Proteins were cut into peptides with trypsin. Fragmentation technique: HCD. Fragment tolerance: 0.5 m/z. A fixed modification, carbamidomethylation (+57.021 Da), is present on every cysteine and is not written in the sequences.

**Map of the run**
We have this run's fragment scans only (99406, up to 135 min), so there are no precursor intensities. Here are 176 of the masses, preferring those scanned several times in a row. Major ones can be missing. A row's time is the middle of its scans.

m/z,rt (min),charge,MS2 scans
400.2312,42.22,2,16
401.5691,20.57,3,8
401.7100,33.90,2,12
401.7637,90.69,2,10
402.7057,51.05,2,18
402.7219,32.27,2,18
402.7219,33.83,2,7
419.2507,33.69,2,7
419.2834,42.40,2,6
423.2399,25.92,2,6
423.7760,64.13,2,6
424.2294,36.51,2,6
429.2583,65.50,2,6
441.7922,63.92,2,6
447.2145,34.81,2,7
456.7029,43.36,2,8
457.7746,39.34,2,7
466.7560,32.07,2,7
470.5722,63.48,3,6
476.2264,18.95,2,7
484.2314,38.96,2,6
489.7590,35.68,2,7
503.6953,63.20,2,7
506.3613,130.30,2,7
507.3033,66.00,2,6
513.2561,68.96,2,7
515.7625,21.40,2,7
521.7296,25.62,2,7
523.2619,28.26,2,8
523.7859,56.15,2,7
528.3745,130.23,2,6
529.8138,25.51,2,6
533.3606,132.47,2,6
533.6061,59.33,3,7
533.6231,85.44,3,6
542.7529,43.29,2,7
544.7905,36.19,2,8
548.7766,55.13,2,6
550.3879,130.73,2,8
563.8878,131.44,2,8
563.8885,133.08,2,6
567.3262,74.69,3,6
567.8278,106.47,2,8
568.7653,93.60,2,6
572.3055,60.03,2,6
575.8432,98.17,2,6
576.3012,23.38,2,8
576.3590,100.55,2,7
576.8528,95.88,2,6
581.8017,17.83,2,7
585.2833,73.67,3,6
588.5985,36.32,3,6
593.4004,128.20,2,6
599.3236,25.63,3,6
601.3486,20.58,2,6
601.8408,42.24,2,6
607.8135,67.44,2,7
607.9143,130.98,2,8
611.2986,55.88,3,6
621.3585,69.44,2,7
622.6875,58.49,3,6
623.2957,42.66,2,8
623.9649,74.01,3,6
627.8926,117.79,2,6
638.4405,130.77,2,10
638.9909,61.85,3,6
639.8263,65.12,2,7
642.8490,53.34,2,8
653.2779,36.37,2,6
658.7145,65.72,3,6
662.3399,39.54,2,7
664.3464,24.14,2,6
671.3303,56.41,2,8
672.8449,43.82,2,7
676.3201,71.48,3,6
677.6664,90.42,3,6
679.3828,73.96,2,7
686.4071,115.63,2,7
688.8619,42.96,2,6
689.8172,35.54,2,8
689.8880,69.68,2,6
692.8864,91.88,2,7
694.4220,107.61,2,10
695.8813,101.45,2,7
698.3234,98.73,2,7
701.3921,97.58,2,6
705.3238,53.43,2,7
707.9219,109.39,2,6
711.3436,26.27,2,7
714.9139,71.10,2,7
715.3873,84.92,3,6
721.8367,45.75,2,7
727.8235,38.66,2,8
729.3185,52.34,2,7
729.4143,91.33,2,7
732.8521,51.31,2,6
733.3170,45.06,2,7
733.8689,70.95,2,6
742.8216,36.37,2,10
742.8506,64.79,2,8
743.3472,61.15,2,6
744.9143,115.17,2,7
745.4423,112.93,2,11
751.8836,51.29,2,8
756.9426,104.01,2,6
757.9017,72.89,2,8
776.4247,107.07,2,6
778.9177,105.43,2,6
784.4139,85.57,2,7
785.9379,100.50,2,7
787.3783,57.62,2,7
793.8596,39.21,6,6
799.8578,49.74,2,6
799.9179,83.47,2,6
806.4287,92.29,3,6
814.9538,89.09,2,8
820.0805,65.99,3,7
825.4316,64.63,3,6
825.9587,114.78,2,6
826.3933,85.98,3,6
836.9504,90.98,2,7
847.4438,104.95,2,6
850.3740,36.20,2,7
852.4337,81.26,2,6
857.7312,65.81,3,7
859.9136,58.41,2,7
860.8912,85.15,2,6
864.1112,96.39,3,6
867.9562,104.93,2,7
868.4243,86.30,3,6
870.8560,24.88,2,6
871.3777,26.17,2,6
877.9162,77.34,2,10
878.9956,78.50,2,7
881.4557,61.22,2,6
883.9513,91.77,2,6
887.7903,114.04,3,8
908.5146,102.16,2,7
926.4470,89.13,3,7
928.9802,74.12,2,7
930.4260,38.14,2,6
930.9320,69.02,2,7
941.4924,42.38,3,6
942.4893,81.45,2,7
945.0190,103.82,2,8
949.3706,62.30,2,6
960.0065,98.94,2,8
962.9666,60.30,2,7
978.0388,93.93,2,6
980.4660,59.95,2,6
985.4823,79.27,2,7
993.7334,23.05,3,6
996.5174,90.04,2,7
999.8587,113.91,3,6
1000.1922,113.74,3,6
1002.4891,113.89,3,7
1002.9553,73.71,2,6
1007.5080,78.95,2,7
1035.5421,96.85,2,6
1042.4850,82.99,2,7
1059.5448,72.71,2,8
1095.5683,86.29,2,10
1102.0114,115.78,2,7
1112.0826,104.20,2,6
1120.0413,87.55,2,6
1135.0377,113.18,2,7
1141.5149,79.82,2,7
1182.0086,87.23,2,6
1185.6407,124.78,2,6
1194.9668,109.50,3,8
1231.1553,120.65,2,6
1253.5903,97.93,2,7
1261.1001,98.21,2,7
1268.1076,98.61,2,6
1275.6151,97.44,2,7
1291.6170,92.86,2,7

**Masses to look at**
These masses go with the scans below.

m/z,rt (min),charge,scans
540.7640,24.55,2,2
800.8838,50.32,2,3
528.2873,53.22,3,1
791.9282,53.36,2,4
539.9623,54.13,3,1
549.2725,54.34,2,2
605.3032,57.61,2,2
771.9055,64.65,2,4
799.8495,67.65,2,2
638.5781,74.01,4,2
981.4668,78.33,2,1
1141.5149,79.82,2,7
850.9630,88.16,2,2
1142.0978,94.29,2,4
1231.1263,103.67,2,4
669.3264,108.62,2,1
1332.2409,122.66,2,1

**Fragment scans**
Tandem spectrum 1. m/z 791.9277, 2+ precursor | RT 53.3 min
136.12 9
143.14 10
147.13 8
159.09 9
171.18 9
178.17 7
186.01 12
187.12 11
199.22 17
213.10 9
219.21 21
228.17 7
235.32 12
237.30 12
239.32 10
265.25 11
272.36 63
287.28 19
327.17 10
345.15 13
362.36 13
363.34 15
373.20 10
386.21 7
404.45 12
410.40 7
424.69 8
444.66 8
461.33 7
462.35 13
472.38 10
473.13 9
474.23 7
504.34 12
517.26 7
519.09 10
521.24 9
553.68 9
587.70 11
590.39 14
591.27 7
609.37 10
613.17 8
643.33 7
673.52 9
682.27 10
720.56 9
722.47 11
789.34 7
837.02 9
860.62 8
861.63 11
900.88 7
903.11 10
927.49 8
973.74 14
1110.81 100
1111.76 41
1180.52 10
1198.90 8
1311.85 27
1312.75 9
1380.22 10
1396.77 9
Candidate: SVTGKPIYFAGVSEK
P(correct): 0.99
Fragment assignments:
136.12,imm(Y)
147.13,y1
159.09,a2
327.17,b4-H2O
345.15,b4
363.34,y3
462.35,y4
590.39,y6
591.27,y6 isotope
1110.81,y10
1111.76,y10 isotope
1396.77,y13

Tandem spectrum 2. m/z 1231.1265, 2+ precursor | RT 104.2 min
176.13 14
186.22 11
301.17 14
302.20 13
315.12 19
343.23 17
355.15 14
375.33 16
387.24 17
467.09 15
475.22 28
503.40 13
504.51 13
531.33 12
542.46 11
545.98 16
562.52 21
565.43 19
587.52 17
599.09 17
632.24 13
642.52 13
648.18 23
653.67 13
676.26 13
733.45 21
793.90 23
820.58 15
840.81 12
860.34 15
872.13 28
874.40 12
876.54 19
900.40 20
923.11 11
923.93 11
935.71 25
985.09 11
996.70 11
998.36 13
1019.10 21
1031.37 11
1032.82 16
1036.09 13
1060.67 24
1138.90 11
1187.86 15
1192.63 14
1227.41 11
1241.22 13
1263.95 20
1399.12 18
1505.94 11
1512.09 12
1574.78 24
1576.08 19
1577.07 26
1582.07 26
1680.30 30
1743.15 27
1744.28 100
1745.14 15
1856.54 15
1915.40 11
Candidate: TLEGFGLPAPVAQM(ox)LVSSDEGVAR isolated at M+1
P(correct): 0.55
Fragment assignments:
531.33,y5
587.52,b6-H2O
733.45,y7
820.58,y8
872.13,y17 2+
1032.82,y10
1574.78,y15
1743.15,y17

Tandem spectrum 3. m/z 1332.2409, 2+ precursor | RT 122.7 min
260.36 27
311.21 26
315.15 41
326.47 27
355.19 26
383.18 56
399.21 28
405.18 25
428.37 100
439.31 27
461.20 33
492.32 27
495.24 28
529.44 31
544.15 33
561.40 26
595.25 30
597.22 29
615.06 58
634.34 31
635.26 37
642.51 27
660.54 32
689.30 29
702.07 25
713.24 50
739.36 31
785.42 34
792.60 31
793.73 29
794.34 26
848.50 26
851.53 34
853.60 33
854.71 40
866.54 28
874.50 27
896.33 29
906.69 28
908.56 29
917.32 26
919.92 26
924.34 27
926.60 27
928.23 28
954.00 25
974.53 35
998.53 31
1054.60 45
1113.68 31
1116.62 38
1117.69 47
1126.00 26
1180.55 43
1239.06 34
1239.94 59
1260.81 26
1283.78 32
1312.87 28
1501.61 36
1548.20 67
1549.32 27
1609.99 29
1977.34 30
Candidate: IAAGDM(ox)LGQDQPVILQLLEITPALK
P(correct): 0.90
Fragment assignments:
260.36,y2
428.37,y4 or b5
529.44,y5
642.51,y6
896.33,y16 2+
1116.62,b11
1126.00,y10
1239.06,y11
1312.87,b13
1548.20,y14
1549.32,y14 isotope

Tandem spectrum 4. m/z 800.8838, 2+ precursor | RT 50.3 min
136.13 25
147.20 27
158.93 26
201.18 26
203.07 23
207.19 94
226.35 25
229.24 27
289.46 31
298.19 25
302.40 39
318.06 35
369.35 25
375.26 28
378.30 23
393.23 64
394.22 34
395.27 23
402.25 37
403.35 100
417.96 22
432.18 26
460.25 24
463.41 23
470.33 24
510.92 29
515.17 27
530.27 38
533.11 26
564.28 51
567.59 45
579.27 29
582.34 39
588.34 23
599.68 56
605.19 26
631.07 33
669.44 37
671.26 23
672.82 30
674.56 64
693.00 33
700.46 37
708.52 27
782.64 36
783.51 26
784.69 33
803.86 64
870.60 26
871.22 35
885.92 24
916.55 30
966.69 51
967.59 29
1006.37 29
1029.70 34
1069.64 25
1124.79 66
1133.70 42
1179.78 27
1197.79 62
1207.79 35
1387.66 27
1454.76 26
Candidate: SFNQSAYEGSQLAAK
P(correct): 0.99
Fragment assignments:
136.13,imm(Y)
147.20,y1
201.18,y2-NH3
207.19,a2
289.46,y3
402.25,y4 or y8 2+
460.25,b4-NH3
530.27,y5
564.28,b5
674.56,y7
803.86,y8
966.69,y9
1124.79,y11
1454.76,b14

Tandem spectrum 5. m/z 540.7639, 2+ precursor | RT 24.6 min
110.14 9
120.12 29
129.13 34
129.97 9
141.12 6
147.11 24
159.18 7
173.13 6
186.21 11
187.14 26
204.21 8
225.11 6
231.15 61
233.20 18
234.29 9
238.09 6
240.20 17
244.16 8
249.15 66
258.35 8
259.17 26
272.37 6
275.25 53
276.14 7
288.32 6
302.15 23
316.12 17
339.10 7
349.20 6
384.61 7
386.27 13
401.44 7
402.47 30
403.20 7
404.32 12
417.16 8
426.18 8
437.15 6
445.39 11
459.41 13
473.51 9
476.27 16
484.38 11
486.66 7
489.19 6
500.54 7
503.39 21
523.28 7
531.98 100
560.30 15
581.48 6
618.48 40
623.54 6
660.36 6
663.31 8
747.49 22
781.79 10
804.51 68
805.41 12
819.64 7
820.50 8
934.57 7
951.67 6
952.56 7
Candidate: EFGEDVEKK
P(correct): 0.99
Fragment assignments:
120.12,imm(F)
129.13,y1-H2O
147.11,y1
249.15,a2
259.17,b2-H2O
275.25,y2
316.12,b3-H2O
386.27,y3-H2O
404.32,y3
476.27,y8 2+
503.39,y4
531.98,parent-H2O 2+
560.30,b5-H2O
618.48,y5
660.36,b6-NH3
747.49,y6
804.51,y7
805.41,y7 isotope
951.67,y8

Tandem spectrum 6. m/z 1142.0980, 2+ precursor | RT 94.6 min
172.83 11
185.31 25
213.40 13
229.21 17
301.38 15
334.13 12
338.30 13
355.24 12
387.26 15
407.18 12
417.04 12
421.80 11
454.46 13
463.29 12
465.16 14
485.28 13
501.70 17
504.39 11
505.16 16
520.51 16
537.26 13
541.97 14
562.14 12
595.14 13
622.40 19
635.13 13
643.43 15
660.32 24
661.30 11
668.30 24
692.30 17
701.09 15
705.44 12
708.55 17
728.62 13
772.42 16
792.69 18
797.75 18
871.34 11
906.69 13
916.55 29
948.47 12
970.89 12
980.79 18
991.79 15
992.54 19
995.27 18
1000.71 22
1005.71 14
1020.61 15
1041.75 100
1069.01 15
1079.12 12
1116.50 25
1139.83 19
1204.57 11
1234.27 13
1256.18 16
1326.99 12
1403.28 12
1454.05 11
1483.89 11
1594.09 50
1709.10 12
Candidate: AVYGLADPGLADVPATPLTENAK
P(correct): 0.90
Fragment assignments:
334.13,b3
504.39,b5
562.14,y11-H2O 2+ or y5
772.42,y7
797.75,y16 2+
1041.75,y10
1326.99,y13
1594.09,y16
1709.10,y17

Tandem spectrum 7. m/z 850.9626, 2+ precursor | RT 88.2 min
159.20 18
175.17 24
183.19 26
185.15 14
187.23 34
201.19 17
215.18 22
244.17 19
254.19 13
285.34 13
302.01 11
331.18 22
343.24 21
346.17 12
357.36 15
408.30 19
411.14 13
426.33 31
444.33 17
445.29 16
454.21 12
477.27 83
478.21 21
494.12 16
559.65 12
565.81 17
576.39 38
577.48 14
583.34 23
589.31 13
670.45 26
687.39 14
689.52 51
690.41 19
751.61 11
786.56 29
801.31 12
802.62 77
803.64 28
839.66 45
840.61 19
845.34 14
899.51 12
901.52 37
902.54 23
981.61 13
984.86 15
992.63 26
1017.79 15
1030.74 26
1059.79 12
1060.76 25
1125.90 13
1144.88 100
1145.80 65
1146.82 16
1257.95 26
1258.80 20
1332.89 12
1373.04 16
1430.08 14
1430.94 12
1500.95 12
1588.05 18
Candidate: LSAGDINEVILVGGSTR
P(correct): 0.99
Fragment assignments:
175.17,y1
183.19,b2-H2O
201.19,b2
244.17,a3
254.19,b3-H2O
426.33,b5-H2O
444.33,b5
477.27,y5
478.21,y5 isotope
576.39,y6
577.48,y6 isotope
689.52,y7
690.41,y7 isotope
802.62,y8
803.64,y8 isotope
899.51,b9
901.52,y9
902.54,y9 isotope
1030.74,y10
1125.90,b11
1144.88,y11
1145.80,y11 isotope
1257.95,y12
1258.80,y12 isotope
1373.04,y13
1430.08,y14
1430.94,y14 isotope
1500.95,y15
1588.05,y16

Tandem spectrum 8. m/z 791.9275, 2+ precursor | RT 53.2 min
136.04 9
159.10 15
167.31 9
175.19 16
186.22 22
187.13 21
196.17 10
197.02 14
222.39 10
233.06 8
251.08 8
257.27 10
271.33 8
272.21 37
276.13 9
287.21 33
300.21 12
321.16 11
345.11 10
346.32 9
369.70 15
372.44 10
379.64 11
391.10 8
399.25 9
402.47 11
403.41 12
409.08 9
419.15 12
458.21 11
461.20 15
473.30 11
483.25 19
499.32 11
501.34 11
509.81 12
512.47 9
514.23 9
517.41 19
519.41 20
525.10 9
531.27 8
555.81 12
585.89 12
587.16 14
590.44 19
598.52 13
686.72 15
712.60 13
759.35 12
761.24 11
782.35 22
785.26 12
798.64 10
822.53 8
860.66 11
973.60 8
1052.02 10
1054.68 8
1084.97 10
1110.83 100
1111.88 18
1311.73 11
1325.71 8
The same precursor as scan 1 and at about the same time. Recurring here: that scan's b4, y6 and y10.
Candidate: SVTGKPIYFAGVSEK
P(correct): 0.90
Fragment assignments:
136.04,imm(Y)
159.10,a2
276.13,y2
345.11,b4
473.30,b5
501.34,y5-H2O
519.41,y5
590.44,y6
1110.83,y10
1111.88,y10 isotope

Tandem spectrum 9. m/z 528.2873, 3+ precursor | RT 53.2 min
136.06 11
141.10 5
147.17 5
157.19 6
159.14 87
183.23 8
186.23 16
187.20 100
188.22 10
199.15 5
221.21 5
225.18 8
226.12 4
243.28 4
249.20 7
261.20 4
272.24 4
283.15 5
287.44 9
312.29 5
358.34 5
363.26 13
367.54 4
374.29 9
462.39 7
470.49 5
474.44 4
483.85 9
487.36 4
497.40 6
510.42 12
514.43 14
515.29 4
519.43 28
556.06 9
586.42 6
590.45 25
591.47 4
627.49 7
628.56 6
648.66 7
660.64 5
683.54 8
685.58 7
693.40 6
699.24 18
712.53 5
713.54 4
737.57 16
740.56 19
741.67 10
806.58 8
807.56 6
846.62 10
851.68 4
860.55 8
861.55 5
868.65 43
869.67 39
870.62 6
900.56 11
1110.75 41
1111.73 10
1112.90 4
The same neutral mass as scan 8, at another charge and at about the same time. Shared peaks include scan 8's y5, y6 and y10.
Candidate: SVTGKPIYFAGVSEK
P(correct): 0.99
Fragment assignments:
136.06,imm(Y)
147.17,y1
159.14,a2
187.20,b2
363.26,y3
462.39,y4
497.40,b9 2+
519.43,y5
556.06,y10 2+
590.45,y6
591.47,y6 isotope
648.66,y12 2+
683.54,b7
699.24,y13 2+
737.57,y7
846.62,b8
900.56,y8
1110.75,y10
1111.73,y10 isotope

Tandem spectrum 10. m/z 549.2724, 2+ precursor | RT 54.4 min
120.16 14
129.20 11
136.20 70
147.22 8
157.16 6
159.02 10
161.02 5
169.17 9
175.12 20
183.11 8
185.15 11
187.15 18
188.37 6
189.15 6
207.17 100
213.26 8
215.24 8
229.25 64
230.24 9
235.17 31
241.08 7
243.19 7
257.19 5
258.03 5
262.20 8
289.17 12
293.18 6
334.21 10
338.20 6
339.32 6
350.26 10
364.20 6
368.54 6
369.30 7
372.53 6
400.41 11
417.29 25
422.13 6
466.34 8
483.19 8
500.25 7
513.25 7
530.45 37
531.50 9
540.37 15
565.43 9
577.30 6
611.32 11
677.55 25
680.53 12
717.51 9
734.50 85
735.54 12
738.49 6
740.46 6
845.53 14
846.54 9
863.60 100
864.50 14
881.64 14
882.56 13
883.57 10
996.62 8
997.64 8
Candidate: AYEGFLQNR
P(correct): 0.99
Fragment assignments:
120.16,imm(F)
136.20,imm(Y)
157.16,y1-H2O
175.12,y1
207.17,a2
235.17,b2
289.17,y2
364.20,b3
417.29,y3
513.25,y4-NH3
530.45,y4
531.50,y4 isotope
540.37,parent-H2O 2+
677.55,y5
717.51,y6-NH3
734.50,y6
735.54,y6 isotope
845.53,y7-H2O
846.54,y7-H2O isotope
863.60,y7
864.50,y7 isotope

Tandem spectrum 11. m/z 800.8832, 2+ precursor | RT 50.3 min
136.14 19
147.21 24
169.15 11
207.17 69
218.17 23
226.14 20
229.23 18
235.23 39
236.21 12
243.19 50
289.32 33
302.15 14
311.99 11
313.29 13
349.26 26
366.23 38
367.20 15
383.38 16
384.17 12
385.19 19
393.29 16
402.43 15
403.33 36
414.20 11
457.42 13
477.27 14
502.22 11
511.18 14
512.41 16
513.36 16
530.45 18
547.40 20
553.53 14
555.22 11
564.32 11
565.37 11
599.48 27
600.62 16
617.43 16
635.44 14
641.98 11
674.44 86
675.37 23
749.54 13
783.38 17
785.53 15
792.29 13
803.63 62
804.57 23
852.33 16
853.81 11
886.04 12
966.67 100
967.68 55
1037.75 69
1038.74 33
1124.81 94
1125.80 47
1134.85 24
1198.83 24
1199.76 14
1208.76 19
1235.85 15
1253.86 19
Same precursor as scan 4 and at about the same time. Shared peaks include that scan's b5, y1, y3, y5, y7, y8, y9 and y11.
Candidate: SFNQSAYEGSQLAAK
P(correct): 0.99
Fragment assignments:
136.14,imm(Y)
147.21,y1
207.17,a2
218.17,y2
235.23,b2
289.32,y3
349.26,b3
402.43,y4
477.27,b4
512.41,y5-H2O
513.36,y5-NH3
530.45,y5
547.40,b5-NH3
564.32,b5
599.48,y6-H2O
617.43,y6 or b6-H2O
635.44,b6
674.44,y7
675.37,y7 isotope
785.53,y8-H2O
792.29,parent-H2O 2+
803.63,y8
804.57,y8 isotope
966.67,y9
967.68,y9 isotope
1037.75,y10
1038.74,y10 isotope
1124.81,y11
1125.80,y11 isotope

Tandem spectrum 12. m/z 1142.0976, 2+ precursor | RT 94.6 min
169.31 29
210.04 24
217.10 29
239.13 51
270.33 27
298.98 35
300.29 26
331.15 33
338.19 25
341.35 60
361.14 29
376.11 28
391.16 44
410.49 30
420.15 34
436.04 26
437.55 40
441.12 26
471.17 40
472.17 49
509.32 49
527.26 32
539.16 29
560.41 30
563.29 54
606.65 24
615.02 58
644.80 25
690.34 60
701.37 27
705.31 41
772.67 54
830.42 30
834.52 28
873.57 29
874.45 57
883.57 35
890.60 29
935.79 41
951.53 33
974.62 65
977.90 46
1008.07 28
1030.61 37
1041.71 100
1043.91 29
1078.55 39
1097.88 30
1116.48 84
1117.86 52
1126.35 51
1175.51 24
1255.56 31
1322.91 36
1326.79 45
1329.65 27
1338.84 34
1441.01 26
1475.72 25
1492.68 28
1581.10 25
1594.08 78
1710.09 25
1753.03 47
The same precursor as scan 6 and at about the same time. Recurring here: that scan's y7, y10, y13 and y16.
Candidate: AVYGLADPGLADVPATPLTENAK
P(correct): 0.90
Fragment assignments:
391.16,b4
690.34,b7
772.67,y7
873.57,y8
890.60,y18 2+
1041.71,y10
1097.88,y22-H2O 2+
1255.56,y12
1326.79,y13
1594.08,y16

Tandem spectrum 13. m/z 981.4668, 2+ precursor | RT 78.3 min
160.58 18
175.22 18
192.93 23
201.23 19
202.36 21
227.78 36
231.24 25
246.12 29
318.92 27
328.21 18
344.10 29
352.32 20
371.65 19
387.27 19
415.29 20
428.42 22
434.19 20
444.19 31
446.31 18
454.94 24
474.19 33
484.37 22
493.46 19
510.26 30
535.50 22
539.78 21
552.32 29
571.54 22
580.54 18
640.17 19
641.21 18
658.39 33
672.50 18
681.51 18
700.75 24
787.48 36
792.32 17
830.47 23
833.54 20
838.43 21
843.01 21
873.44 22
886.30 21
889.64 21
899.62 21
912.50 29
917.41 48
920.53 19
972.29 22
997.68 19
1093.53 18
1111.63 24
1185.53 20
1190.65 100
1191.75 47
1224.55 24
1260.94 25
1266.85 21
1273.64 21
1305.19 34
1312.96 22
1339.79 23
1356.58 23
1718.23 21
Candidate: QDLDVSIPDQTNFSEPR isolated at M+1
P(correct): 0.98
Fragment assignments:
175.22,y1
444.19,a4
571.54,b5
640.17,b6-H2O
658.39,b6
833.54,y7-NH3
917.41,y16 2+
972.29,parent-H2O 2+
1093.53,y9
1111.63,b10
1190.65,y10
1191.75,y10 isotope

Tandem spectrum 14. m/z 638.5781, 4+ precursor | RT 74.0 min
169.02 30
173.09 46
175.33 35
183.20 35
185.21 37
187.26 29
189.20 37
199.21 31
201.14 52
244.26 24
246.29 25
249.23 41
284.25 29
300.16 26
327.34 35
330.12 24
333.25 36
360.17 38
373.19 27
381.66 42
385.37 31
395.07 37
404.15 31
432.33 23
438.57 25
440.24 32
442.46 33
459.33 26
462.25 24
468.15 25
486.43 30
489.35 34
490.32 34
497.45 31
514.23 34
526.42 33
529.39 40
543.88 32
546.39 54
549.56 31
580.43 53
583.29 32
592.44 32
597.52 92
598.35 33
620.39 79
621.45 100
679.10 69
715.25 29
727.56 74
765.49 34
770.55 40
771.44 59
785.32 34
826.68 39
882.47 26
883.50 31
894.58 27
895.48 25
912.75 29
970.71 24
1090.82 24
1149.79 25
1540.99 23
Candidate: KAVLNAVESVSPDAAESLHSFSHR
P(correct): 0.99
Fragment assignments:
175.33,y1
442.46,y7 2+
526.42,b5
546.39,y4
597.52,b6
598.35,b6 isotope
621.45,y11 2+
679.10,y12 2+
770.55,y6
882.47,b18-H2O 2+
883.50,y7
894.58,b9-H2O
912.75,b9
970.71,y8
1540.99,y14

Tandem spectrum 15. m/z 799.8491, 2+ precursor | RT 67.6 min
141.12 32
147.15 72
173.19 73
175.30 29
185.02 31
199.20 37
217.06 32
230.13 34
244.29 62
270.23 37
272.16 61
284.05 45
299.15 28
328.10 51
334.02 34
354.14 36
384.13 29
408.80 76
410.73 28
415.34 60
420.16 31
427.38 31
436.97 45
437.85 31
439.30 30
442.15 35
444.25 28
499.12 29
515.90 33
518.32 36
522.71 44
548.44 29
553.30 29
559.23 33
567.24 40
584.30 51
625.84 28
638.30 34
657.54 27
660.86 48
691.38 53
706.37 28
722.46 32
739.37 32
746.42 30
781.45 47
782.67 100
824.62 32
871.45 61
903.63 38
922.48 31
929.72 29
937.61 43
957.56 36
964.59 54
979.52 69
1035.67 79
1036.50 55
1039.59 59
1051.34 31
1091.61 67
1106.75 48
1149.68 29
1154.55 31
Candidate: FSEEAASWMQEQR
P(correct): 0.60
Fragment assignments:
175.30,y1
439.30,y6 2+
691.38,y5
722.46,b7
964.59,y7
1035.67,y8
1036.50,y8 isotope
1039.59,b9
1106.75,y9
1149.68,b10-H2O

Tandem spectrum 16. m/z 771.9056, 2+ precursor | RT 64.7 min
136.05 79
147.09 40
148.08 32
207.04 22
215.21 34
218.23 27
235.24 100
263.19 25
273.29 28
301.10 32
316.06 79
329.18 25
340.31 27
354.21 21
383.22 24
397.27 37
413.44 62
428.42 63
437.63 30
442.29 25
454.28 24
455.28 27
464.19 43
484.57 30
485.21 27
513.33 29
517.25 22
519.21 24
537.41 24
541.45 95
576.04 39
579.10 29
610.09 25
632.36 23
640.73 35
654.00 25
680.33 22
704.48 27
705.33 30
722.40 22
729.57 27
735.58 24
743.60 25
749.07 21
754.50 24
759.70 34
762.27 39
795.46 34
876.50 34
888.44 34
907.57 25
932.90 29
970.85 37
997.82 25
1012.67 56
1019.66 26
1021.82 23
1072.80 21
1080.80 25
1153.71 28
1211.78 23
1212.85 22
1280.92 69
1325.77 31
Candidate: M(ox)ELLCPAGNLPALK
P(correct): 0.40
Other possibilities: SEVLTHIGNEMLAK isolated at M+1 0.20
Fragment assignments for the first candidate:
147.09,y1
428.42,y4
485.21,b4-H2O
541.45,y5
888.44,b8
1153.71,y11

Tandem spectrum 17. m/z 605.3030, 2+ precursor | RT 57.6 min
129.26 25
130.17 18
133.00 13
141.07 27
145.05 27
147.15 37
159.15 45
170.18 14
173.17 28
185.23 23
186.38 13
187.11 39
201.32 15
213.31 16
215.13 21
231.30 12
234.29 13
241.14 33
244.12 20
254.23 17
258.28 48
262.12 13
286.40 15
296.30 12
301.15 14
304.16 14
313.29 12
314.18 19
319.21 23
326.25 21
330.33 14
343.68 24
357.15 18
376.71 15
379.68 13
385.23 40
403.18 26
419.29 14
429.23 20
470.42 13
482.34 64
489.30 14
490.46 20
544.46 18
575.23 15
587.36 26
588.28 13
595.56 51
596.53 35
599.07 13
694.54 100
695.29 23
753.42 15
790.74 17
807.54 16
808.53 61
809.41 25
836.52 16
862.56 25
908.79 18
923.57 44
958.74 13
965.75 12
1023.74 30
Candidate: ADDTIVLYGDK
P(correct): 0.99
Fragment assignments:
129.26,y1-H2O
147.15,y1
159.15,a2
187.11,b2
262.12,y2
319.21,y3
385.23,b4-H2O
403.18,b4
482.34,y4
587.36,a6
595.56,y5
694.54,y6
807.54,y7
1023.74,y9

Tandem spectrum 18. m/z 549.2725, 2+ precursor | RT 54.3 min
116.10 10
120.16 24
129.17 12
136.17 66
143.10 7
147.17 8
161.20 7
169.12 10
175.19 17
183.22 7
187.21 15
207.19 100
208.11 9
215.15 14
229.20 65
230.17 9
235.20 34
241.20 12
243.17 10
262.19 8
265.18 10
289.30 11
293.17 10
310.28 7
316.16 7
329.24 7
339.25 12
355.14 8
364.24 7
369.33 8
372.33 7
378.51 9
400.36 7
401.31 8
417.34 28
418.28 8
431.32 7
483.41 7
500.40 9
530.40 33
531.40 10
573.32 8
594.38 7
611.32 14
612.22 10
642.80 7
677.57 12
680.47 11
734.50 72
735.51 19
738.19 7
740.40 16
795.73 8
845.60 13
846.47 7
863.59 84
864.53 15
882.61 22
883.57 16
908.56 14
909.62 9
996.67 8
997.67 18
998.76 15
Same precursor as scan 10 and at about the same time. Shared peaks include that scan's b3, y1, y2, y3, y4, y5, y6 and y7.
Candidate: AYEGFLQNR
P(correct): 0.99
Fragment assignments:
120.16,imm(F)
136.17,imm(Y)
175.19,y1
207.19,a2
235.20,b2
289.30,y2
339.25,y5 2+
364.24,b3
400.36,y3-NH3
417.34,y3
418.28,y3 isotope
530.40,y4
531.40,y4 isotope
677.57,y5
734.50,y6
735.51,y6 isotope
863.59,y7
864.53,y7 isotope

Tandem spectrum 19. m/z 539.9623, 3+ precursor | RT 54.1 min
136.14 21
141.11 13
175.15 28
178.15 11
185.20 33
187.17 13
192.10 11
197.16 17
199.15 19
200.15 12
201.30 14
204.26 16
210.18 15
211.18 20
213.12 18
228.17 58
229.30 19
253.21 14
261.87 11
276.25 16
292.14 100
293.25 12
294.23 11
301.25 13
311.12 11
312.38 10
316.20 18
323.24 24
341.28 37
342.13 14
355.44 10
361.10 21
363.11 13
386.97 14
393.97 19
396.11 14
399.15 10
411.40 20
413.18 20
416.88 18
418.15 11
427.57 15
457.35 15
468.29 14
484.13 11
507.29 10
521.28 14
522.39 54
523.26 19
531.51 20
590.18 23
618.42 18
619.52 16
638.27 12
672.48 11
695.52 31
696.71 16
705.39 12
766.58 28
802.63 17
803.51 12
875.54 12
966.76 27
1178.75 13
Candidate: VQIVPDEAAGQVHVR
P(correct): 0.98
Fragment assignments:
175.15,y1
210.18,b2-H2O
211.18,b2-NH3
228.17,b2
323.24,b3-H2O or y9 3+
341.28,b3
393.97,y11 3+
411.40,y3
484.13,y9 2+
507.29,y14 3+
590.18,y11 2+
695.52,y6
696.71,y6 isotope
766.58,y7
966.76,y9
1178.75,y11

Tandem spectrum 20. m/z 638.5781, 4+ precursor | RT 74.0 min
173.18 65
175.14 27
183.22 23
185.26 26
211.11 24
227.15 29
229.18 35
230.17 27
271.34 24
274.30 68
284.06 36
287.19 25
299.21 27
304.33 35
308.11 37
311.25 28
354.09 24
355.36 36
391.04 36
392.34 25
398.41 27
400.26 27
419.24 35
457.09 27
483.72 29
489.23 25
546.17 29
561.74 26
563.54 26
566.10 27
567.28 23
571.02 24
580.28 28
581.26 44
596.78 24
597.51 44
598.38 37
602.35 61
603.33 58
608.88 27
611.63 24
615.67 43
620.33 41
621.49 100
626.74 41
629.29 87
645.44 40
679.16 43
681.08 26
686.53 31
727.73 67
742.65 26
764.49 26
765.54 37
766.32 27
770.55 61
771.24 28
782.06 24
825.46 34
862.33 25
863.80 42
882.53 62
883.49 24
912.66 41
Same precursor as scan 14 and at about the same time. Shared peaks include that scan's b6, b9, y1, y6 and y12 2+.
Candidate: KAVLNAVESVSPDAAESLHSFSHR
P(correct): 0.99
Fragment assignments:
175.14,y1
183.22,b2-NH3
271.34,a3
299.21,b3 or b6 2+
457.09,b9 2+
597.51,b6
679.16,y12 2+
727.73,y13 2+
770.55,y6
771.24,y14 2+
825.46,b8
912.66,b9

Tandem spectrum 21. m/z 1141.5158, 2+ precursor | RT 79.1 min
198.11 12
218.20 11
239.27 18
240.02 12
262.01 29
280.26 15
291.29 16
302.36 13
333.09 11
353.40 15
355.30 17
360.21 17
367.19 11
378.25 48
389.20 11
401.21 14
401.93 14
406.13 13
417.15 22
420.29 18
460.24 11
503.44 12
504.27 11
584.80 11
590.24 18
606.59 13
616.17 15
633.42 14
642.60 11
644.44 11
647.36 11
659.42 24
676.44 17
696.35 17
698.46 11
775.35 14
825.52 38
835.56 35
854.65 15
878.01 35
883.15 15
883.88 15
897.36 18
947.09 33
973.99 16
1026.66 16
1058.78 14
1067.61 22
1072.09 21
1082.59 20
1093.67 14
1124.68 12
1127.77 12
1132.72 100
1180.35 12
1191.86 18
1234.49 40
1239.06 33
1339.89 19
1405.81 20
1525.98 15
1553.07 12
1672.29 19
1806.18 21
Candidate: no confident match

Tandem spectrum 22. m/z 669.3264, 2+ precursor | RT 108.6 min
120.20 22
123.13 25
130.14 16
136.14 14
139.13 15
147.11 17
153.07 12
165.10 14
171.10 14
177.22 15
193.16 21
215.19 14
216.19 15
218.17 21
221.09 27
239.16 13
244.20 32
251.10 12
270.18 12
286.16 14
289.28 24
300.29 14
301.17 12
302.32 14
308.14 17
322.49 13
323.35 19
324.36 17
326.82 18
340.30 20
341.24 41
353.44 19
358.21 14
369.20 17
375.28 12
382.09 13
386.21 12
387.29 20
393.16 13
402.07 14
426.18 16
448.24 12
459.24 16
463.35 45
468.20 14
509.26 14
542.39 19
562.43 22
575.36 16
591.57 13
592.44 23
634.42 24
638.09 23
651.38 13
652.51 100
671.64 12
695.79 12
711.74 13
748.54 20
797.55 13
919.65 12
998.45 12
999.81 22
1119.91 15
Candidate: unknown

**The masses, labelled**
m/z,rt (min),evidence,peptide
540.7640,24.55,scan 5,EFGEDVEKK
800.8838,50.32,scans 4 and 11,SFNQSAYEGSQLAAK
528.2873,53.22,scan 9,SVTGKPIYFAGVSEK
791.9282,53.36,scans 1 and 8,SVTGKPIYFAGVSEK
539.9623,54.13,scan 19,VQIVPDEAAGQVHVR
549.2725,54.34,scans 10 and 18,AYEGFLQNR
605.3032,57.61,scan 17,ADDTIVLYGDK
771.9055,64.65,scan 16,M(ox)ELLCPAGNLPALK (only a guess)
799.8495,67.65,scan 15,FSEEAASWMQEQR (uncertain)
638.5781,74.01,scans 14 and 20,KAVLNAVESVSPDAAESLHSFSHR
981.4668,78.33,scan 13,QDLDVSIPDQTNFSEPR isolated at M+1
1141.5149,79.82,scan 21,unknown
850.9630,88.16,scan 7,LSAGDINEVILVGGSTR
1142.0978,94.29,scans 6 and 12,AVYGLADPGLADVPATPLTENAK
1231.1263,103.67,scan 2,TLEGFGLPAPVAQM(ox)LVSSDEGVAR isolated at M+1 (uncertain)
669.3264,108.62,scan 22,unknown
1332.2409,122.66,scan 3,IAAGDM(ox)LGQDQPVILQLLEITPALK